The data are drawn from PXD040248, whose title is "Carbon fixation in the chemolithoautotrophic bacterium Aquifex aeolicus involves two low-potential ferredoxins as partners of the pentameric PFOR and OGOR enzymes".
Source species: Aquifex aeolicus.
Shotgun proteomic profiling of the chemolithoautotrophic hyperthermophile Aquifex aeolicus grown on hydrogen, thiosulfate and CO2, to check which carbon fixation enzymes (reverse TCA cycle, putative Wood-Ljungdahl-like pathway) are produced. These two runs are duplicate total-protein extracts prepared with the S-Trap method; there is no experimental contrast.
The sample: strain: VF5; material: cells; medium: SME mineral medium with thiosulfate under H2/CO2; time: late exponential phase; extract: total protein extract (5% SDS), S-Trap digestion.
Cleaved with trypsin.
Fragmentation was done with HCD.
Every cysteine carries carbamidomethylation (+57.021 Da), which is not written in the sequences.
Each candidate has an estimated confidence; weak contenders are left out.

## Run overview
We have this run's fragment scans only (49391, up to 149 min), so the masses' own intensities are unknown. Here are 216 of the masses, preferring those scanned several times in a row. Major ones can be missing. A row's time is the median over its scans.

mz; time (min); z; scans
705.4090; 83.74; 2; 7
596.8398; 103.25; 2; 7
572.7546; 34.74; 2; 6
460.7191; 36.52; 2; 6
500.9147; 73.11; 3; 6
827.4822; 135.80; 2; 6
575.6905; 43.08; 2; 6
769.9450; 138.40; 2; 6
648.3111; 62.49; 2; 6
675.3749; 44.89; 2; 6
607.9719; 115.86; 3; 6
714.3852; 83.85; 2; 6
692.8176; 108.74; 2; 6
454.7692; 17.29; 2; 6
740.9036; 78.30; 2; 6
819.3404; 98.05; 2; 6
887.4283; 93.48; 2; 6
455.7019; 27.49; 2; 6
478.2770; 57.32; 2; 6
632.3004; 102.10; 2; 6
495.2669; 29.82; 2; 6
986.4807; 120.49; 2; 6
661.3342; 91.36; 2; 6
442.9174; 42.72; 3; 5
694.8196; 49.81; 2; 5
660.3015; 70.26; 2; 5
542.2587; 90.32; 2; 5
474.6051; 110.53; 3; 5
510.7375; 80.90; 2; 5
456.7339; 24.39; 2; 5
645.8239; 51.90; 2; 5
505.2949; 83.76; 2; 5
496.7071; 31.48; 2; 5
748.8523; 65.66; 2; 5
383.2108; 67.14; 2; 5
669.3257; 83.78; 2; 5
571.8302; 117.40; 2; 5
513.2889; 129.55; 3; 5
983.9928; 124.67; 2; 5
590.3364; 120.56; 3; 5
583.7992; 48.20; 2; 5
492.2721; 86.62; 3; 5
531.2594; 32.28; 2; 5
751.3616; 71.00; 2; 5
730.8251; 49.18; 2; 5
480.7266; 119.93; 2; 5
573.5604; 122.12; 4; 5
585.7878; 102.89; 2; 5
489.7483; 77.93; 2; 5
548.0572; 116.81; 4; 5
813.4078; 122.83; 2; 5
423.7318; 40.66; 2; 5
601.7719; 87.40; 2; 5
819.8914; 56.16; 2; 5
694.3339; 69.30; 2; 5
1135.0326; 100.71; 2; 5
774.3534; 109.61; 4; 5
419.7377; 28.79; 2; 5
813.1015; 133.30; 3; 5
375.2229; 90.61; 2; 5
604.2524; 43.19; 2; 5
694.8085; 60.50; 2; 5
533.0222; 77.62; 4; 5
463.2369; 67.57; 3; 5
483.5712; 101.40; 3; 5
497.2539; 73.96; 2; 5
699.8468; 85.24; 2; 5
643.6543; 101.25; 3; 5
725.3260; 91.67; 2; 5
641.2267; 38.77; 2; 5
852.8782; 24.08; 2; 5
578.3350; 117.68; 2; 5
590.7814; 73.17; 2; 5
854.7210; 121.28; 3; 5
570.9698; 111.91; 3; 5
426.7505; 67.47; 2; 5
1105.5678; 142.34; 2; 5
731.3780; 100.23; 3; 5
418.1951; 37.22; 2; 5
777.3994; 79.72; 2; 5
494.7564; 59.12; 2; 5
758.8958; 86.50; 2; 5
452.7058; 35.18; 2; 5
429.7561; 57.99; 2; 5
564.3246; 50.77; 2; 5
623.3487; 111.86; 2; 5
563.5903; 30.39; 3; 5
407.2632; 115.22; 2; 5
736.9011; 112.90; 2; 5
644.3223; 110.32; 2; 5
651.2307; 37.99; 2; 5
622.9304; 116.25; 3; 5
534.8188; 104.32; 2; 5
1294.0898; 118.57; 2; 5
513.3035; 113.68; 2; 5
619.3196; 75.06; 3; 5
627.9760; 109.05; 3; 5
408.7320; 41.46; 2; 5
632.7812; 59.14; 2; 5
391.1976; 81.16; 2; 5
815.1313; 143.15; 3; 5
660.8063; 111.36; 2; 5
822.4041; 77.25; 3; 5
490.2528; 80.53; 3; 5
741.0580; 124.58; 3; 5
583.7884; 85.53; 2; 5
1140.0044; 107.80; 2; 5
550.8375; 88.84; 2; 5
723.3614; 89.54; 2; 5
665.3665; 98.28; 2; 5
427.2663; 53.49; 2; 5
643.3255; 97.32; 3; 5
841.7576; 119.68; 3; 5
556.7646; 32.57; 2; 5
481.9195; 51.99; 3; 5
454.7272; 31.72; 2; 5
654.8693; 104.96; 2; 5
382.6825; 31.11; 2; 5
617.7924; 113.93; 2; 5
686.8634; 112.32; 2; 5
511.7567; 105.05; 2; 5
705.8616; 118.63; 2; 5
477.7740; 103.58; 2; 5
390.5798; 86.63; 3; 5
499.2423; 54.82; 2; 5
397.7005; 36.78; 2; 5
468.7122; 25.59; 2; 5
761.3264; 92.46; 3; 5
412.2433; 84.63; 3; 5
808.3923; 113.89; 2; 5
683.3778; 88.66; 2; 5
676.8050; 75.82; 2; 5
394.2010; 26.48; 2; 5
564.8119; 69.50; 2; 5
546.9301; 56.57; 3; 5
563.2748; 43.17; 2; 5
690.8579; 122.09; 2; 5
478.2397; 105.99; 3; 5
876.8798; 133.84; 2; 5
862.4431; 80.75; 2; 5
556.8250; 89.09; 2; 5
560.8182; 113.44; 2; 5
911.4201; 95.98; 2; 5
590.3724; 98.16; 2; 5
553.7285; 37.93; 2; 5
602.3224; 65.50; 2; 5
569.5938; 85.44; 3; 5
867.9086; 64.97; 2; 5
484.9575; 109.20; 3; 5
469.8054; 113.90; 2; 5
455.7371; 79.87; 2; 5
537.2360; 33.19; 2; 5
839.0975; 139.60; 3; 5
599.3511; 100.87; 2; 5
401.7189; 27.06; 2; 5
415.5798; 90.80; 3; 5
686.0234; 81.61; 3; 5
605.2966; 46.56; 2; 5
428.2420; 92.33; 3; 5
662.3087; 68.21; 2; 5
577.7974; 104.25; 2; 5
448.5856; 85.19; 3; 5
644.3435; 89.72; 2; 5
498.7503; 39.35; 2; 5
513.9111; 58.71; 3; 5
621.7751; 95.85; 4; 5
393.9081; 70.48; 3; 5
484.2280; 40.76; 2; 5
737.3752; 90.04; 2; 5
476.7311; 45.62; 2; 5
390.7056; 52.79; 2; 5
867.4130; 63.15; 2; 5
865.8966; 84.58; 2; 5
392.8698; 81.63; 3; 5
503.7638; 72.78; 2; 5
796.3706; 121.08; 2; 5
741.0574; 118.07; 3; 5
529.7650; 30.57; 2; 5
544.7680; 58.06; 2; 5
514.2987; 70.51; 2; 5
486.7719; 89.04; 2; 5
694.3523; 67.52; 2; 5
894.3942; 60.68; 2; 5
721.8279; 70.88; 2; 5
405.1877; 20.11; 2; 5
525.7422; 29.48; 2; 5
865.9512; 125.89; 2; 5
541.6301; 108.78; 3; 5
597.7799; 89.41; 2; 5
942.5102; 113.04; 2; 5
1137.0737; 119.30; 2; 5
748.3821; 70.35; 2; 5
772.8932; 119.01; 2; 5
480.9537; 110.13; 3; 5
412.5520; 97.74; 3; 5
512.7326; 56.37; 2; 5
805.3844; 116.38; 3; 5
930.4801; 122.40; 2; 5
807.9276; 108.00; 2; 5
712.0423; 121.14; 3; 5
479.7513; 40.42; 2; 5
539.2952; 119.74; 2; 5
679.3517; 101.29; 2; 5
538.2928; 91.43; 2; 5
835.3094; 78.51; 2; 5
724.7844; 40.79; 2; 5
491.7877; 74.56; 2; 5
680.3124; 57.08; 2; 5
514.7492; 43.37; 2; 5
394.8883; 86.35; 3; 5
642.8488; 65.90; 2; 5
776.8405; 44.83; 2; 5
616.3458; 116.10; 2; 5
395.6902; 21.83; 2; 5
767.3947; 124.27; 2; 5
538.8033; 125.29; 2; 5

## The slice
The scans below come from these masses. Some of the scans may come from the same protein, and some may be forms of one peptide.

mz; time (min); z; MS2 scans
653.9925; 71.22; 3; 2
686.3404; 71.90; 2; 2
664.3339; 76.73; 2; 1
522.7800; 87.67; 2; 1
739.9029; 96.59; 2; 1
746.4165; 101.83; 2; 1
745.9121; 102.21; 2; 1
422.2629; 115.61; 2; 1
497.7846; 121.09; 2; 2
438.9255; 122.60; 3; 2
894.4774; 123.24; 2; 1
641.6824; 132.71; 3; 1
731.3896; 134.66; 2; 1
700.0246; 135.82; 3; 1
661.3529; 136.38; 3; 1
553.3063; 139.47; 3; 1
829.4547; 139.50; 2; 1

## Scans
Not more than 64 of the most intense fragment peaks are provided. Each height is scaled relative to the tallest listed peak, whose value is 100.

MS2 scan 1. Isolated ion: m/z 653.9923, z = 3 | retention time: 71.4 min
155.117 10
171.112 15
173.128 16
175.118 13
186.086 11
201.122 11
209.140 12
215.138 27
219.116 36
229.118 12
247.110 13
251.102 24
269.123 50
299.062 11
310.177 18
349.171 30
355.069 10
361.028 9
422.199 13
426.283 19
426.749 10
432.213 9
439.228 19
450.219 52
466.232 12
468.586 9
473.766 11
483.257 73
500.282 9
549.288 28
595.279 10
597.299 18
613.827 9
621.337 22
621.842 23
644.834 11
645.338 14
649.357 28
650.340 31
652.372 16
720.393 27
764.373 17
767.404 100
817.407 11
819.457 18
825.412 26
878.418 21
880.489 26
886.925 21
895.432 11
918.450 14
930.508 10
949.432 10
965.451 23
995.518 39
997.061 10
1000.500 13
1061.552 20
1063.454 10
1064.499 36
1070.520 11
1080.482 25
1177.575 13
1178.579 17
Leading candidate: GIVRPEDIDSNNTVTSDK [0.99]
Peak identities: 349.171 -> y3 +SDK, 450.219 -> y4 +T, 549.288 -> y5 +V, 650.340 -> y6 +T, 764.373 -> y7 +N, 878.418 -> y8 +N, 965.451 -> y9 +S, 1080.482 -> y10 +D, 895.432 -> y16(2+), 171.112 -> b2 +GI, 426.283 -> b4 +VR, 652.372 -> b6 +PE, 767.404 -> b7 +D, 880.489 -> b8 +I, 995.518 -> b9 +D, 432.213 -> y4-H2O, 1063.454 -> y10-NH3, 886.925 -> y16-NH3(2+), 1178.579 -> b11-H2O

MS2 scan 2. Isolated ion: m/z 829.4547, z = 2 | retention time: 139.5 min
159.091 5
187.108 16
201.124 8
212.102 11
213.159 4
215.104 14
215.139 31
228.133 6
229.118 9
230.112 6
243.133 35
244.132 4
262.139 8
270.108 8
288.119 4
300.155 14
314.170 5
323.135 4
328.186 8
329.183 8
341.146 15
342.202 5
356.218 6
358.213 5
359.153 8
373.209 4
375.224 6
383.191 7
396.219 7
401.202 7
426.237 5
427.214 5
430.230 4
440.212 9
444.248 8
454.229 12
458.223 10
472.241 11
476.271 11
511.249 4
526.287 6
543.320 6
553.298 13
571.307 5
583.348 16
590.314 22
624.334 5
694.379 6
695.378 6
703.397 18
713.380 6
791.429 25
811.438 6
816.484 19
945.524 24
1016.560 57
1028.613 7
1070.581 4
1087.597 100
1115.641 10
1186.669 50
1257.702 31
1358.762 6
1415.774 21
Leading candidate: LEGTAVAAELLNTLDK [0.99]
Peak identities: 262.139 -> y2 +DK, 375.224 -> y3 +L, 476.271 -> y4 +T, 590.314 -> y5 +N, 703.397 -> y6 +L, 816.484 -> y7 +L, 945.524 -> y8 +E, 1016.560 -> y9 +A, 1087.597 -> y10 +A, 1186.669 -> y11 +V, 1257.702 -> y12 +A, 1358.762 -> y13 +T, 1415.774 -> y14 +G, 243.133 -> b2 +LE, 300.155 -> b3 +G, 401.202 -> b4 +T, 472.241 -> b5 +A, 571.307 -> b6 +V, 713.380 -> b8 +AA, 1070.581 -> y10-NH3, 383.191 -> b4-H2O, 454.229 -> b5-H2O, 553.298 -> b6-H2O, 624.334 -> b7-H2O, 695.378 -> b8-H2O, 215.139 -> a2, 373.209 -> a4, 444.248 -> a5, 201.124 -> LD-CO internal, 212.102 -> GTA-H2O internal, 228.133 -> LN internal, 229.118 -> LD internal, 230.112 -> GTA internal, 270.108 -> EGT-H2O internal, 288.119 -> EGT internal, 314.170 -> AEL internal, 329.183 -> LNT internal, 356.218 -> ELL internal, 359.153 -> EGTA internal

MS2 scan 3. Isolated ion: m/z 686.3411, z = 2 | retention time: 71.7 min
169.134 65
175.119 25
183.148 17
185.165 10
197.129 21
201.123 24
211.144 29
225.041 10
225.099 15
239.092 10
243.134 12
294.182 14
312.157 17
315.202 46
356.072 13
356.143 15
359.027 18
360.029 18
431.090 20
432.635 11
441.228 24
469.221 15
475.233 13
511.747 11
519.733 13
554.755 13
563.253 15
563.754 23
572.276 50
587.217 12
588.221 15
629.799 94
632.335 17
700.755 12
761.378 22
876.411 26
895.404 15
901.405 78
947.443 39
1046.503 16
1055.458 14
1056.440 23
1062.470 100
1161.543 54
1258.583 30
Leading candidate: unknown

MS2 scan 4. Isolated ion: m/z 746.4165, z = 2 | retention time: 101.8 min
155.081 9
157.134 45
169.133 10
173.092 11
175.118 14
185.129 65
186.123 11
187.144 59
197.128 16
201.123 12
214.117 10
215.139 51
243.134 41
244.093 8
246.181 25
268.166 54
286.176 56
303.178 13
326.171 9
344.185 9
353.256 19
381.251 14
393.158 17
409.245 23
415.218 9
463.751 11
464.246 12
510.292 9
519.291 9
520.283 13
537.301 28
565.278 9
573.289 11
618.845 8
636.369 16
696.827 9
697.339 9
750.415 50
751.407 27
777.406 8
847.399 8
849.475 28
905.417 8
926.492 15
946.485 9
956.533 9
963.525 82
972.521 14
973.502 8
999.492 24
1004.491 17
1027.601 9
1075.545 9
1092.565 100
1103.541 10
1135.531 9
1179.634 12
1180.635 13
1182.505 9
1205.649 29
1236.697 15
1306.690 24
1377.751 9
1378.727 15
Leading candidate: IATLENVNVQYVK selected as M+1 [0.99]
Peak identities: 246.181 -> y2 +VK, 409.245 -> y3 +Y, 537.301 -> y4 +Q, 636.369 -> y5 +V, 750.415 -> y6 +N, 849.475 -> y7 +V, 963.525 -> y8 +N, 1092.565 -> y9 +E, 1205.649 -> y10 +L, 1306.690 -> y11 +T, 1377.751 -> y12 +A, 185.129 -> b2 +IA, 286.176 -> b3 +T, 519.291 -> y4-H2O, 520.283 -> y4-NH3, 946.485 -> y8-NH3, 1075.545 -> y9-NH3, 268.166 -> b3-H2O, 381.251 -> b4-H2O, 510.292 -> b5-H2O, 157.134 -> a2, 155.081 -> AT-H2O internal, 173.092 -> AT internal, 186.123 -> NV-CO internal, 187.144 -> TL-CO internal, 197.128 -> TL-H2O internal, 214.117 -> NV internal, 215.139 -> TL internal, 243.134 -> LE internal, 244.093 -> EN internal, 415.218 -> ATLE internal

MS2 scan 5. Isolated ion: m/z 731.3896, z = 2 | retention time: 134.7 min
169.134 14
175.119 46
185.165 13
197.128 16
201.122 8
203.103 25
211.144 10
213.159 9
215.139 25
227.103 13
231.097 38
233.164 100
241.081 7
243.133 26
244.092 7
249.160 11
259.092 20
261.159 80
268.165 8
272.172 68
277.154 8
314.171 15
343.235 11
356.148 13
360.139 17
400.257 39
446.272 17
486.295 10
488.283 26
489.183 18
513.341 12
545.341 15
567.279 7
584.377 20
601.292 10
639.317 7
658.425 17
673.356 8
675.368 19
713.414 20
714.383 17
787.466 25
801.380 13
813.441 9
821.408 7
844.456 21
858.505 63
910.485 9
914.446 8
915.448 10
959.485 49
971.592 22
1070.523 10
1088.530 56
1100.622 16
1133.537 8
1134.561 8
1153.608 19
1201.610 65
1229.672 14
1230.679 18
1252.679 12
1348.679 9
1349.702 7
Leading candidate: LFLEDMEALGPVK [0.99]
Peak identities: 343.235 -> y3 +PVK, 400.257 -> y4 +G, 513.341 -> y5 +L, 584.377 -> y6 +A, 713.414 -> y7 +E, 844.456 -> y8 +M, 959.485 -> y9 +D, 1088.530 -> y10 +E, 1201.610 -> y11 +L, 1348.679 -> y12 +F, 261.159 -> b2 +LF, 1070.523 -> y10-H2O, 233.164 -> a2, 268.165 -> LGP internal, 314.171 -> EAL internal

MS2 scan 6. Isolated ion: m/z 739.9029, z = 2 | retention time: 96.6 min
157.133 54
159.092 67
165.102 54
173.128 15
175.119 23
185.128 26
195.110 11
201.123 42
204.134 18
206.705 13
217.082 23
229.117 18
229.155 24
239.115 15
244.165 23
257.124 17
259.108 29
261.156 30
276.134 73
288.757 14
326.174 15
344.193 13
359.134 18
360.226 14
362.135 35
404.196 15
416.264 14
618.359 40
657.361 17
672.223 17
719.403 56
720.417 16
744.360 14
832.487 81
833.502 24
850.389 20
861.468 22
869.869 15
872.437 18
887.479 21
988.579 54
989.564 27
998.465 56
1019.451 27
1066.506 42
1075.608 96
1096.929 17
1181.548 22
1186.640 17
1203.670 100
Leading candidate: FQQSGVLTTTLAGR [0.99]
Peak identities: 175.119 -> y1 +R, 416.264 -> y4 +LAG, 618.359 -> y6 +TT, 719.403 -> y7 +T, 832.487 -> y8 +L, 988.579 -> y10 +GV, 1075.608 -> y11 +S, 1203.670 -> y12 +Q, 276.134 -> b2 +FQ, 404.196 -> b3 +Q, 1186.640 -> y12-NH3, 657.361 -> y13-H2O(2+), 259.108 -> b2-NH3, 157.133 -> LA-CO internal, 185.128 -> LA internal, 257.124 -> QQ internal

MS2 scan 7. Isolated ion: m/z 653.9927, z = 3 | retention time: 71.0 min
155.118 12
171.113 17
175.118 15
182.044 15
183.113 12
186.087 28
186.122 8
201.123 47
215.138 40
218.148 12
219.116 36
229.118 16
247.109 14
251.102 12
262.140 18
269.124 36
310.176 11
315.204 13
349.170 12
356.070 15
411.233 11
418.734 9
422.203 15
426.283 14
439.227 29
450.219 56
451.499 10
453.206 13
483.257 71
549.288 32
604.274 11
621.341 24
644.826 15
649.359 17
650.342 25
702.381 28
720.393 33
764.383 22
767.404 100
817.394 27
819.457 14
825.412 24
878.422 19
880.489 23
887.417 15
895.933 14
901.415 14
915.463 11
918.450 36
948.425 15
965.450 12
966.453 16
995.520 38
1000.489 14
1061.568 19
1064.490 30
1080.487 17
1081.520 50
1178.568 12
Same precursor as scan 1 and at about the same time. The peaks in common include that scan's y3, y4, y5, y6, y7, y8, y9 and y10.
Leading candidate: GIVRPEDIDSNNTVTSDK [0.99]
Peak identities: 262.140 -> y2 +DK, 349.170 -> y3 +S, 450.219 -> y4 +T, 549.288 -> y5 +V, 650.342 -> y6 +T, 764.383 -> y7 +N, 878.422 -> y8 +N, 965.450 -> y9 +S, 1080.487 -> y10 +D, 171.113 -> b2 +GI, 426.283 -> b4 +VR, 767.404 -> b7 +PED, 880.489 -> b8 +I, 995.520 -> b9 +D, 948.425 -> y9-NH3, 1178.568 -> b11-H2O

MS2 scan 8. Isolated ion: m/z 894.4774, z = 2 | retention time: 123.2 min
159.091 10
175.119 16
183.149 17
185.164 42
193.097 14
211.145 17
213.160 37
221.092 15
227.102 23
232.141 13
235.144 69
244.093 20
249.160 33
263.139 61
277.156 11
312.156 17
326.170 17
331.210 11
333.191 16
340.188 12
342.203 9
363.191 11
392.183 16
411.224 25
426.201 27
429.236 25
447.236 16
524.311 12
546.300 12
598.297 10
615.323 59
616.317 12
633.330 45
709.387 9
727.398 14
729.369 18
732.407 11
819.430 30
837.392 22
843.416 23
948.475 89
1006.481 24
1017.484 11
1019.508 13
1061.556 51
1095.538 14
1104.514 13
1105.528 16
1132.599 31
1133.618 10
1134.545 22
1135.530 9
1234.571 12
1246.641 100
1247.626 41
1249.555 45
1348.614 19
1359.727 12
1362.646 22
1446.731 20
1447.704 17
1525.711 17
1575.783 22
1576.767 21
Leading candidate: VIESINAIESVSTNVGR [0.99]
Peak identities: 175.119 -> y1 +R, 232.141 -> y2 +G, 331.210 -> y3 +V, 546.300 -> y5 +TN, 633.330 -> y6 +S, 732.407 -> y7 +V, 819.430 -> y8 +S, 948.475 -> y9 +E, 1061.556 -> y10 +I, 1132.599 -> y11 +A, 1246.641 -> y12 +N, 1359.727 -> y13 +I, 1575.783 -> y15 +ES, 213.160 -> b2 +VI, 342.203 -> b3 +E, 429.236 -> b4 +S, 727.398 -> b7 +INA, 615.323 -> y6-H2O, 411.224 -> b4-H2O, 524.311 -> b5-H2O, 709.387 -> b7-H2O, 185.164 -> a2
Likely co-fragmented peptide: YVYLDQYNNPANWK, 2+, precursor 894.42. Ions: 263.139 -> b2, 333.191 -> y2, 426.201 -> b3, 447.236 -> y3, 729.369 -> y6, 843.416 -> y7, 1006.481 -> y8, 1249.555 -> y10, 1362.646 -> y11, 1525.711 -> y12

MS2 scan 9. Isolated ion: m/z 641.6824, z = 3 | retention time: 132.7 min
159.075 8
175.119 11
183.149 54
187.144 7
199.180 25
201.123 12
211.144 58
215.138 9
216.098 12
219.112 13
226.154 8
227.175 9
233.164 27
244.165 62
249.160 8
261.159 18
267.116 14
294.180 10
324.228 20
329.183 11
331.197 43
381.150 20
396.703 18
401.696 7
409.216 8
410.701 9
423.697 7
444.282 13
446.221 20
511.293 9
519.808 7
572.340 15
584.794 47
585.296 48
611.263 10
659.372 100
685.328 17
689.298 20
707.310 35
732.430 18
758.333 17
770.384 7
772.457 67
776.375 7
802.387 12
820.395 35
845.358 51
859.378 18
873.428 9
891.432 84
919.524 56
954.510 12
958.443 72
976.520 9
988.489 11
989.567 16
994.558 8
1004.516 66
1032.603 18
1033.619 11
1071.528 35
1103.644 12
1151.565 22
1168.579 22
Leading candidate: NEHPQTIALFLSQLSPK [0.99]
Peak identities: 244.165 -> y2 +PK, 331.197 -> y3 +S, 444.282 -> y4 +L, 572.340 -> y5 +Q, 659.372 -> y6 +S, 772.457 -> y7 +L, 919.524 -> y8 +F, 1032.603 -> y9 +L, 1103.644 -> y10 +A, 381.150 -> b3 +NEH, 707.310 -> b6 +PQT, 820.395 -> b7 +I, 410.701 -> b7(2+), 891.432 -> b8 +A, 446.221 -> b8(2+), 1004.516 -> b9 +L, 226.154 -> y2-H2O, 689.298 -> b6-H2O, 802.387 -> b7-H2O, 401.696 -> b7-H2O(2+), 873.428 -> b8-H2O, 216.098 -> a2, 976.520 -> a9, 187.144 -> TI-CO internal, 201.123 -> LS internal, 215.138 -> TI internal, 233.164 -> LF-CO internal, 261.159 -> LF internal, 329.183 -> LSQ internal

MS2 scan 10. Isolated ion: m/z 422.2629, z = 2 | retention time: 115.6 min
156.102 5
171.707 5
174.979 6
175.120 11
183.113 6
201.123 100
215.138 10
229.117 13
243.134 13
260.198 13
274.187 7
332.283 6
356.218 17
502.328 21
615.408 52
Leading candidate: DIIEILK [0.60]
Peak identities: 260.198 -> y2 +LK, 502.328 -> y4 +EI, 615.408 -> y5 +I, 229.117 -> b2 +DI, 201.123 -> a2, 215.138 -> IE-CO internal, 243.134 -> IE internal, 356.218 -> IIE internal

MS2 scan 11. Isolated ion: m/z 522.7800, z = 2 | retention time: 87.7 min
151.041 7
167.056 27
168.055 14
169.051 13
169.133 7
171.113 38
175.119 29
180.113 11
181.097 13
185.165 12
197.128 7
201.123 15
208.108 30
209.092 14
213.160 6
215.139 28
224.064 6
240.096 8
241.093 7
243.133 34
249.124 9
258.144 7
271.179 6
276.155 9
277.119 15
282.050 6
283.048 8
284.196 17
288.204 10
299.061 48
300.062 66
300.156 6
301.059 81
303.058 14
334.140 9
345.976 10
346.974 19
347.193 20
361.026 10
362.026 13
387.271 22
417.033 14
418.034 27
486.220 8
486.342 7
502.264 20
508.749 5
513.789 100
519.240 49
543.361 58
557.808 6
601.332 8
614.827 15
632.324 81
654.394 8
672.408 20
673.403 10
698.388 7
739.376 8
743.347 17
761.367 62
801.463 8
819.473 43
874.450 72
Leading candidate: GILELGDAEK [0.99]
Peak identities: 276.155 -> y2 +EK, 347.193 -> y3 +A, 519.240 -> y5 +GD, 632.324 -> y6 +L, 761.367 -> y7 +E, 874.450 -> y8 +L, 171.113 -> b2 +GI, 284.196 -> b3 +L, 258.144 -> y2-H2O, 300.156 -> ELG internal

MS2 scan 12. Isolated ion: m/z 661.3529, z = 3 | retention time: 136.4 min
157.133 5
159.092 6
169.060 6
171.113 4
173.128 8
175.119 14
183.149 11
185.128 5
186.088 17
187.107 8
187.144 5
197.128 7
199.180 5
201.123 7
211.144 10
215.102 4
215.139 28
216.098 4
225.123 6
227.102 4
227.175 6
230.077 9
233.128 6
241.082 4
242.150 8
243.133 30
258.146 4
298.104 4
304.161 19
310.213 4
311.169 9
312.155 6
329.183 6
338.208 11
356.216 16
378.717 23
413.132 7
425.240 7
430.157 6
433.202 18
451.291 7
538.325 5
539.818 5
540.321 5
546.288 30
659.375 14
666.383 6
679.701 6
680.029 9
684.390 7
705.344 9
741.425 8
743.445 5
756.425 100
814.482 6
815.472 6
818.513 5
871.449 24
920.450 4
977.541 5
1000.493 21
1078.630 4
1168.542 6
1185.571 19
Leading candidate: ELILQSIGQEDPLLEER [0.99]
Peak identities: 175.119 -> y1 +R, 304.161 -> y2 +E, 433.202 -> y3 +E, 546.288 -> y4 +L, 659.375 -> y5 +L, 756.425 -> y6 +P, 378.717 -> y6(2+), 871.449 -> y7 +D, 1000.493 -> y8 +E, 1185.571 -> y10 +GQ, 243.133 -> b2 +EL, 356.216 -> b3 +I, 684.390 -> b6 +LQS, 1168.542 -> y10-NH3, 225.123 -> b2-H2O, 338.208 -> b3-H2O, 451.291 -> b4-H2O, 666.383 -> b6-H2O, 215.139 -> a2, 171.113 -> IG internal, 173.128 -> SI-CO internal, 183.149 -> PL-CO internal, 186.088 -> GQ internal, 199.180 -> LI-CO internal, 201.123 -> SI internal, 211.144 -> PL internal, 216.098 -> QS internal, 227.175 -> LI internal, 242.150 -> LQ internal, 258.146 -> SIG internal, 311.169 -> LQS-H2O internal, 329.183 -> LQS internal, 430.157 -> GQED internal

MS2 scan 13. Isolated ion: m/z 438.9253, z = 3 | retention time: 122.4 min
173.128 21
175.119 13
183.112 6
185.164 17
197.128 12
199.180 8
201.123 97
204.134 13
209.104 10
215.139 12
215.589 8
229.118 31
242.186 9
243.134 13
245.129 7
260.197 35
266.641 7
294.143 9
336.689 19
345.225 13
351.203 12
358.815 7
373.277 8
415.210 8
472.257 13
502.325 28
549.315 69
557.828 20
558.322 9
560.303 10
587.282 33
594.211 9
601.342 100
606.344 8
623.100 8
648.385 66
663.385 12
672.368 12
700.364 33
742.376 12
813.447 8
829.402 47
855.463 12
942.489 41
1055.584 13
Leading candidate: LSDRDIIEILK [0.99]
Peak identities: 260.197 -> y2 +LK, 373.277 -> y3 +I, 502.325 -> y4 +E, 557.828 -> y9(2+), 601.342 -> y10(2+) +S, 201.123 -> b2 +LS, 472.257 -> b4 +DR, 587.282 -> b5 +D, 294.143 -> b5(2+), 700.364 -> b6 +I, 813.447 -> b7 +I, 942.489 -> b8 +E, 1055.584 -> b9 +I, 242.186 -> y2-H2O, 549.315 -> y9-NH3(2+), 183.112 -> b2-H2O, 173.128 -> a2, 672.368 -> a6, 215.139 -> IE-CO internal, 229.118 -> DI internal, 243.134 -> IE internal

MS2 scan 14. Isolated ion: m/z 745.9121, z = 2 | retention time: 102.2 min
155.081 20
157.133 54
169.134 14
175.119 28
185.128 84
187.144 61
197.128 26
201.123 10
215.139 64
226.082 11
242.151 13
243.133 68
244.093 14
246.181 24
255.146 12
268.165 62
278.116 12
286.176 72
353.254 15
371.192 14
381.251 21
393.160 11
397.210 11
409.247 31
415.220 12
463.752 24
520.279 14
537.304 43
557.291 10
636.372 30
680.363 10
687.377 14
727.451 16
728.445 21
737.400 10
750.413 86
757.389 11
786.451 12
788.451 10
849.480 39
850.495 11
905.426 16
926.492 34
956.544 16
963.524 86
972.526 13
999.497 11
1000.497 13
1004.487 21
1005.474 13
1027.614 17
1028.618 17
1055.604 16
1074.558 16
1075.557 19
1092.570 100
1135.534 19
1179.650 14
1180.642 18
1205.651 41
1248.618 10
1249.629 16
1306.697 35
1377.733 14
Leading candidate: IATLENVNVQYVK [0.99]
Peak identities: 246.181 -> y2 +VK, 409.247 -> y3 +Y, 537.304 -> y4 +Q, 636.372 -> y5 +V, 750.413 -> y6 +N, 849.480 -> y7 +V, 963.524 -> y8 +N, 1092.570 -> y9 +E, 1205.651 -> y10 +L, 1306.697 -> y11 +T, 1377.733 -> y12 +A, 185.128 -> b2 +IA, 286.176 -> b3 +T, 520.279 -> y4-NH3, 1074.558 -> y9-H2O, 680.363 -> y12-H2O(2+), 268.165 -> b3-H2O, 381.251 -> b4-H2O, 157.133 -> a2, 737.400 -> prec-NH3(2+), 187.144 -> TL-CO internal, 197.128 -> TL-H2O internal, 215.139 -> TL internal, 226.082 -> EN-H2O internal, 243.133 -> LE internal, 244.093 -> EN internal, 415.220 -> ATLE internal, 1075.557 -> y9-H2O isotope

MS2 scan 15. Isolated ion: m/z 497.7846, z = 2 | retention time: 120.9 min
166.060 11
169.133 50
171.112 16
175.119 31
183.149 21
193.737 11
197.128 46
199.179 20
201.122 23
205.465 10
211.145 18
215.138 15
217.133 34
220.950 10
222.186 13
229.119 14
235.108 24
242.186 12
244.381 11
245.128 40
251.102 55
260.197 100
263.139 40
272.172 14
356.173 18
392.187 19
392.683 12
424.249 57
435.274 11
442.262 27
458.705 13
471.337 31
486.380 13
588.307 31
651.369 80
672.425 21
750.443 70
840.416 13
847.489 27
Leading candidate: unassigned

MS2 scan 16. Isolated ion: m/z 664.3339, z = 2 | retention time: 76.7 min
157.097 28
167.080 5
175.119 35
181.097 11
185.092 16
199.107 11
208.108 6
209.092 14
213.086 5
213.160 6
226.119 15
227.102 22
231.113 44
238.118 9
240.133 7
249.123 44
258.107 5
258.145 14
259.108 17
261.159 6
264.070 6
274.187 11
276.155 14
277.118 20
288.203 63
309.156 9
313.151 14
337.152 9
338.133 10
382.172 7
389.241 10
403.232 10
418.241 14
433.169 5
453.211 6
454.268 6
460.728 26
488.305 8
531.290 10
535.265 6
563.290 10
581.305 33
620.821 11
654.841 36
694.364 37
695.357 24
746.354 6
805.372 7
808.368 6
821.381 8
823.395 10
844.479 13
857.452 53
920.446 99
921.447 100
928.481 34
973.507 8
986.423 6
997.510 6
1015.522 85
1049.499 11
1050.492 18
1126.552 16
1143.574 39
Leading candidate: SPQSAYLYGSVR [0.99]
Peak identities: 175.119 -> y1 +R, 274.187 -> y2 +V, 418.241 -> y4 +GS, 581.305 -> y5 +Y, 857.452 -> y7 +YL, 928.481 -> y8 +A, 1015.522 -> y9 +S, 1143.574 -> y10 +Q, 620.821 -> y11(2+) +P, 185.092 -> b2 +SP, 313.151 -> b3 +Q, 563.290 -> y5-H2O, 997.510 -> y9-H2O, 1126.552 -> y10-NH3, 167.080 -> b2-H2O, 382.172 -> b4-H2O, 453.211 -> b5-H2O, 157.097 -> a2
Likely co-fragmented peptide: EFEPEYQEVR, 2+, precursor 663.30. Ions: 277.118 -> b2, 403.232 -> y3, 531.290 -> y4, 823.395 -> y6, 920.446 -> y7

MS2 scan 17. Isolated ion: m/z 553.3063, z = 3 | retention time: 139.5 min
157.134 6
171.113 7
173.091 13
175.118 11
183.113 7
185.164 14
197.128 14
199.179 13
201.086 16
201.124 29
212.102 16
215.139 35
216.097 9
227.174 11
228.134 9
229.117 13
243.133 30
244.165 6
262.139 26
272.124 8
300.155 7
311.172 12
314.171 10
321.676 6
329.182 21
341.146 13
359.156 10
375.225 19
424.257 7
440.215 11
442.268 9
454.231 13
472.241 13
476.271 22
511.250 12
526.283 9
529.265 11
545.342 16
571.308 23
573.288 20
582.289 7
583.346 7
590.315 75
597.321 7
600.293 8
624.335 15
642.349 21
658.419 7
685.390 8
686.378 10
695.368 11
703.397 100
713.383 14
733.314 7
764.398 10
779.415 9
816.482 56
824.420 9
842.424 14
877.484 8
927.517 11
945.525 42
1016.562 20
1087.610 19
The same neutral mass as scan 2, in a different charge state and at about the same time. Recurring here: scan 2's y2, y3, y4, y5, y6, y7, y8 and y9.
Leading candidate: LEGTAVAAELLNTLDK [0.99]
Peak identities: 262.139 -> y2 +DK, 375.225 -> y3 +L, 476.271 -> y4 +T, 590.315 -> y5 +N, 703.397 -> y6 +L, 816.482 -> y7 +L, 945.525 -> y8 +E, 1016.562 -> y9 +A, 243.133 -> b2 +LE, 300.155 -> b3 +G, 472.241 -> b5 +TA, 571.308 -> b6 +V, 642.349 -> b7 +A, 713.383 -> b8 +A, 842.424 -> b9 +E, 573.288 -> y5-NH3, 685.390 -> y6-H2O, 686.378 -> y6-NH3, 927.517 -> y8-H2O, 764.398 -> y15-NH3(2+), 454.231 -> b5-H2O, 624.335 -> b7-H2O, 695.368 -> b8-H2O, 824.420 -> b9-H2O, 215.139 -> a2, 171.113 -> AV internal, 173.091 -> TA internal, 199.179 -> LL-CO internal, 201.086 -> AE internal, 201.124 -> LD-CO internal, 216.097 -> NT internal, 227.174 -> LL internal, 228.134 -> LN internal, 229.117 -> LD internal, 272.124 -> AAE internal, 311.172 -> LNT-H2O internal, 314.171 -> AEL internal, 329.182 -> LNT internal, 359.156 -> EGTA internal, 442.268 -> LLNT internal

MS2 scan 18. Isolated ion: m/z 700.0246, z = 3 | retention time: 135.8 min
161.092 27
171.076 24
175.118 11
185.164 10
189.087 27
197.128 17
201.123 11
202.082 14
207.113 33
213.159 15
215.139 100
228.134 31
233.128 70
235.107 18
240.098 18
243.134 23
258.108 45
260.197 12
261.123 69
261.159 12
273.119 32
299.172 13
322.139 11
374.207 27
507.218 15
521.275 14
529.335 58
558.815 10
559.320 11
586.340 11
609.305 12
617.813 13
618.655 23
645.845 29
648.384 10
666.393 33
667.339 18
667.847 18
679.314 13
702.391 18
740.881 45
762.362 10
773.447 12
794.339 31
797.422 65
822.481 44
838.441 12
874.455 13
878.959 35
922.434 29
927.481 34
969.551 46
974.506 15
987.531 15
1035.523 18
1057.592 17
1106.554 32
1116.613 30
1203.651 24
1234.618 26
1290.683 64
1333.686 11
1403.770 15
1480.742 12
Leading candidate: STSFSNAISSFFGVHPATLK [0.99]
Peak identities: 260.197 -> y2 +LK, 529.335 -> y5 +PAT, 666.393 -> y6 +H, 822.481 -> y8 +GV, 969.551 -> y9 +F, 1116.613 -> y10 +F, 558.815 -> y10(2+), 1203.651 -> y11 +S, 1290.683 -> y12 +S, 645.845 -> y12(2+), 1403.770 -> y13 +I, 702.391 -> y13(2+), 838.441 -> y16(2+) +SNA, 189.087 -> b2 +ST, 648.384 -> y6-H2O, 171.076 -> b2-H2O, 258.108 -> b3-H2O, 161.092 -> a2, 273.119 -> SNA internal, 299.172 -> NAI internal, 322.139 -> SFS internal, 559.320 -> y10(2+) isotope

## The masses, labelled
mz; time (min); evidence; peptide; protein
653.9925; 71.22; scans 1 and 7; GIVRPEDIDSNNTVTSDK; flgH
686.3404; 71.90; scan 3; unlabelled; -
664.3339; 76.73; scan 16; SPQSAYLYGSVR; flgH
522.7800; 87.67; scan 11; GILELGDAEK; fliG
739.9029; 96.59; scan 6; FQQSGVLTTTLAGR; flgH
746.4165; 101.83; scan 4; IATLENVNVQYVK selected as M+1; fliG
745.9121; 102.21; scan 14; IATLENVNVQYVK; fliG
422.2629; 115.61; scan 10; DIIEILK (uncertain); fliG, if the peptide is right
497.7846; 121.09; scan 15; unlabelled; -
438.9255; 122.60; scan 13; LSDRDIIEILK; fliG
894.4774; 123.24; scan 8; VIESINAIESVSTNVGR; flgH
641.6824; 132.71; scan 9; NEHPQTIALFLSQLSPK; fliG
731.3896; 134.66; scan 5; LFLEDMEALGPVK; fliG
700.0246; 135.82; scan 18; STSFSNAISSFFGVHPATLK; flgH
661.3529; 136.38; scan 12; ELILQSIGQEDPLLEER; fliG
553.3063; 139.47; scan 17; LEGTAVAAELLNTLDK; fliG
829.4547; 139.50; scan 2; LEGTAVAAELLNTLDK; fliG

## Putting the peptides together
- Scans 1, 6, 7, 8, 16 and 18: 5 peptides of Flagellar L-ring protein (flgH, O67609). These scans cover residues 45-56, 68-104, 122-135 and 166-183 of its 216 residues.
- Scans 2, 4, 5, 9, 11, 12, 13, 14 and 17: 7 peptides of Flagellar motor switch protein FliG (fliG, O66891). These scans cover residues 98-107, 126-142, 163-175, 196-211, 215-231, 245-255 and 288-300 of its 328 residues. Scan 10 may belong here too.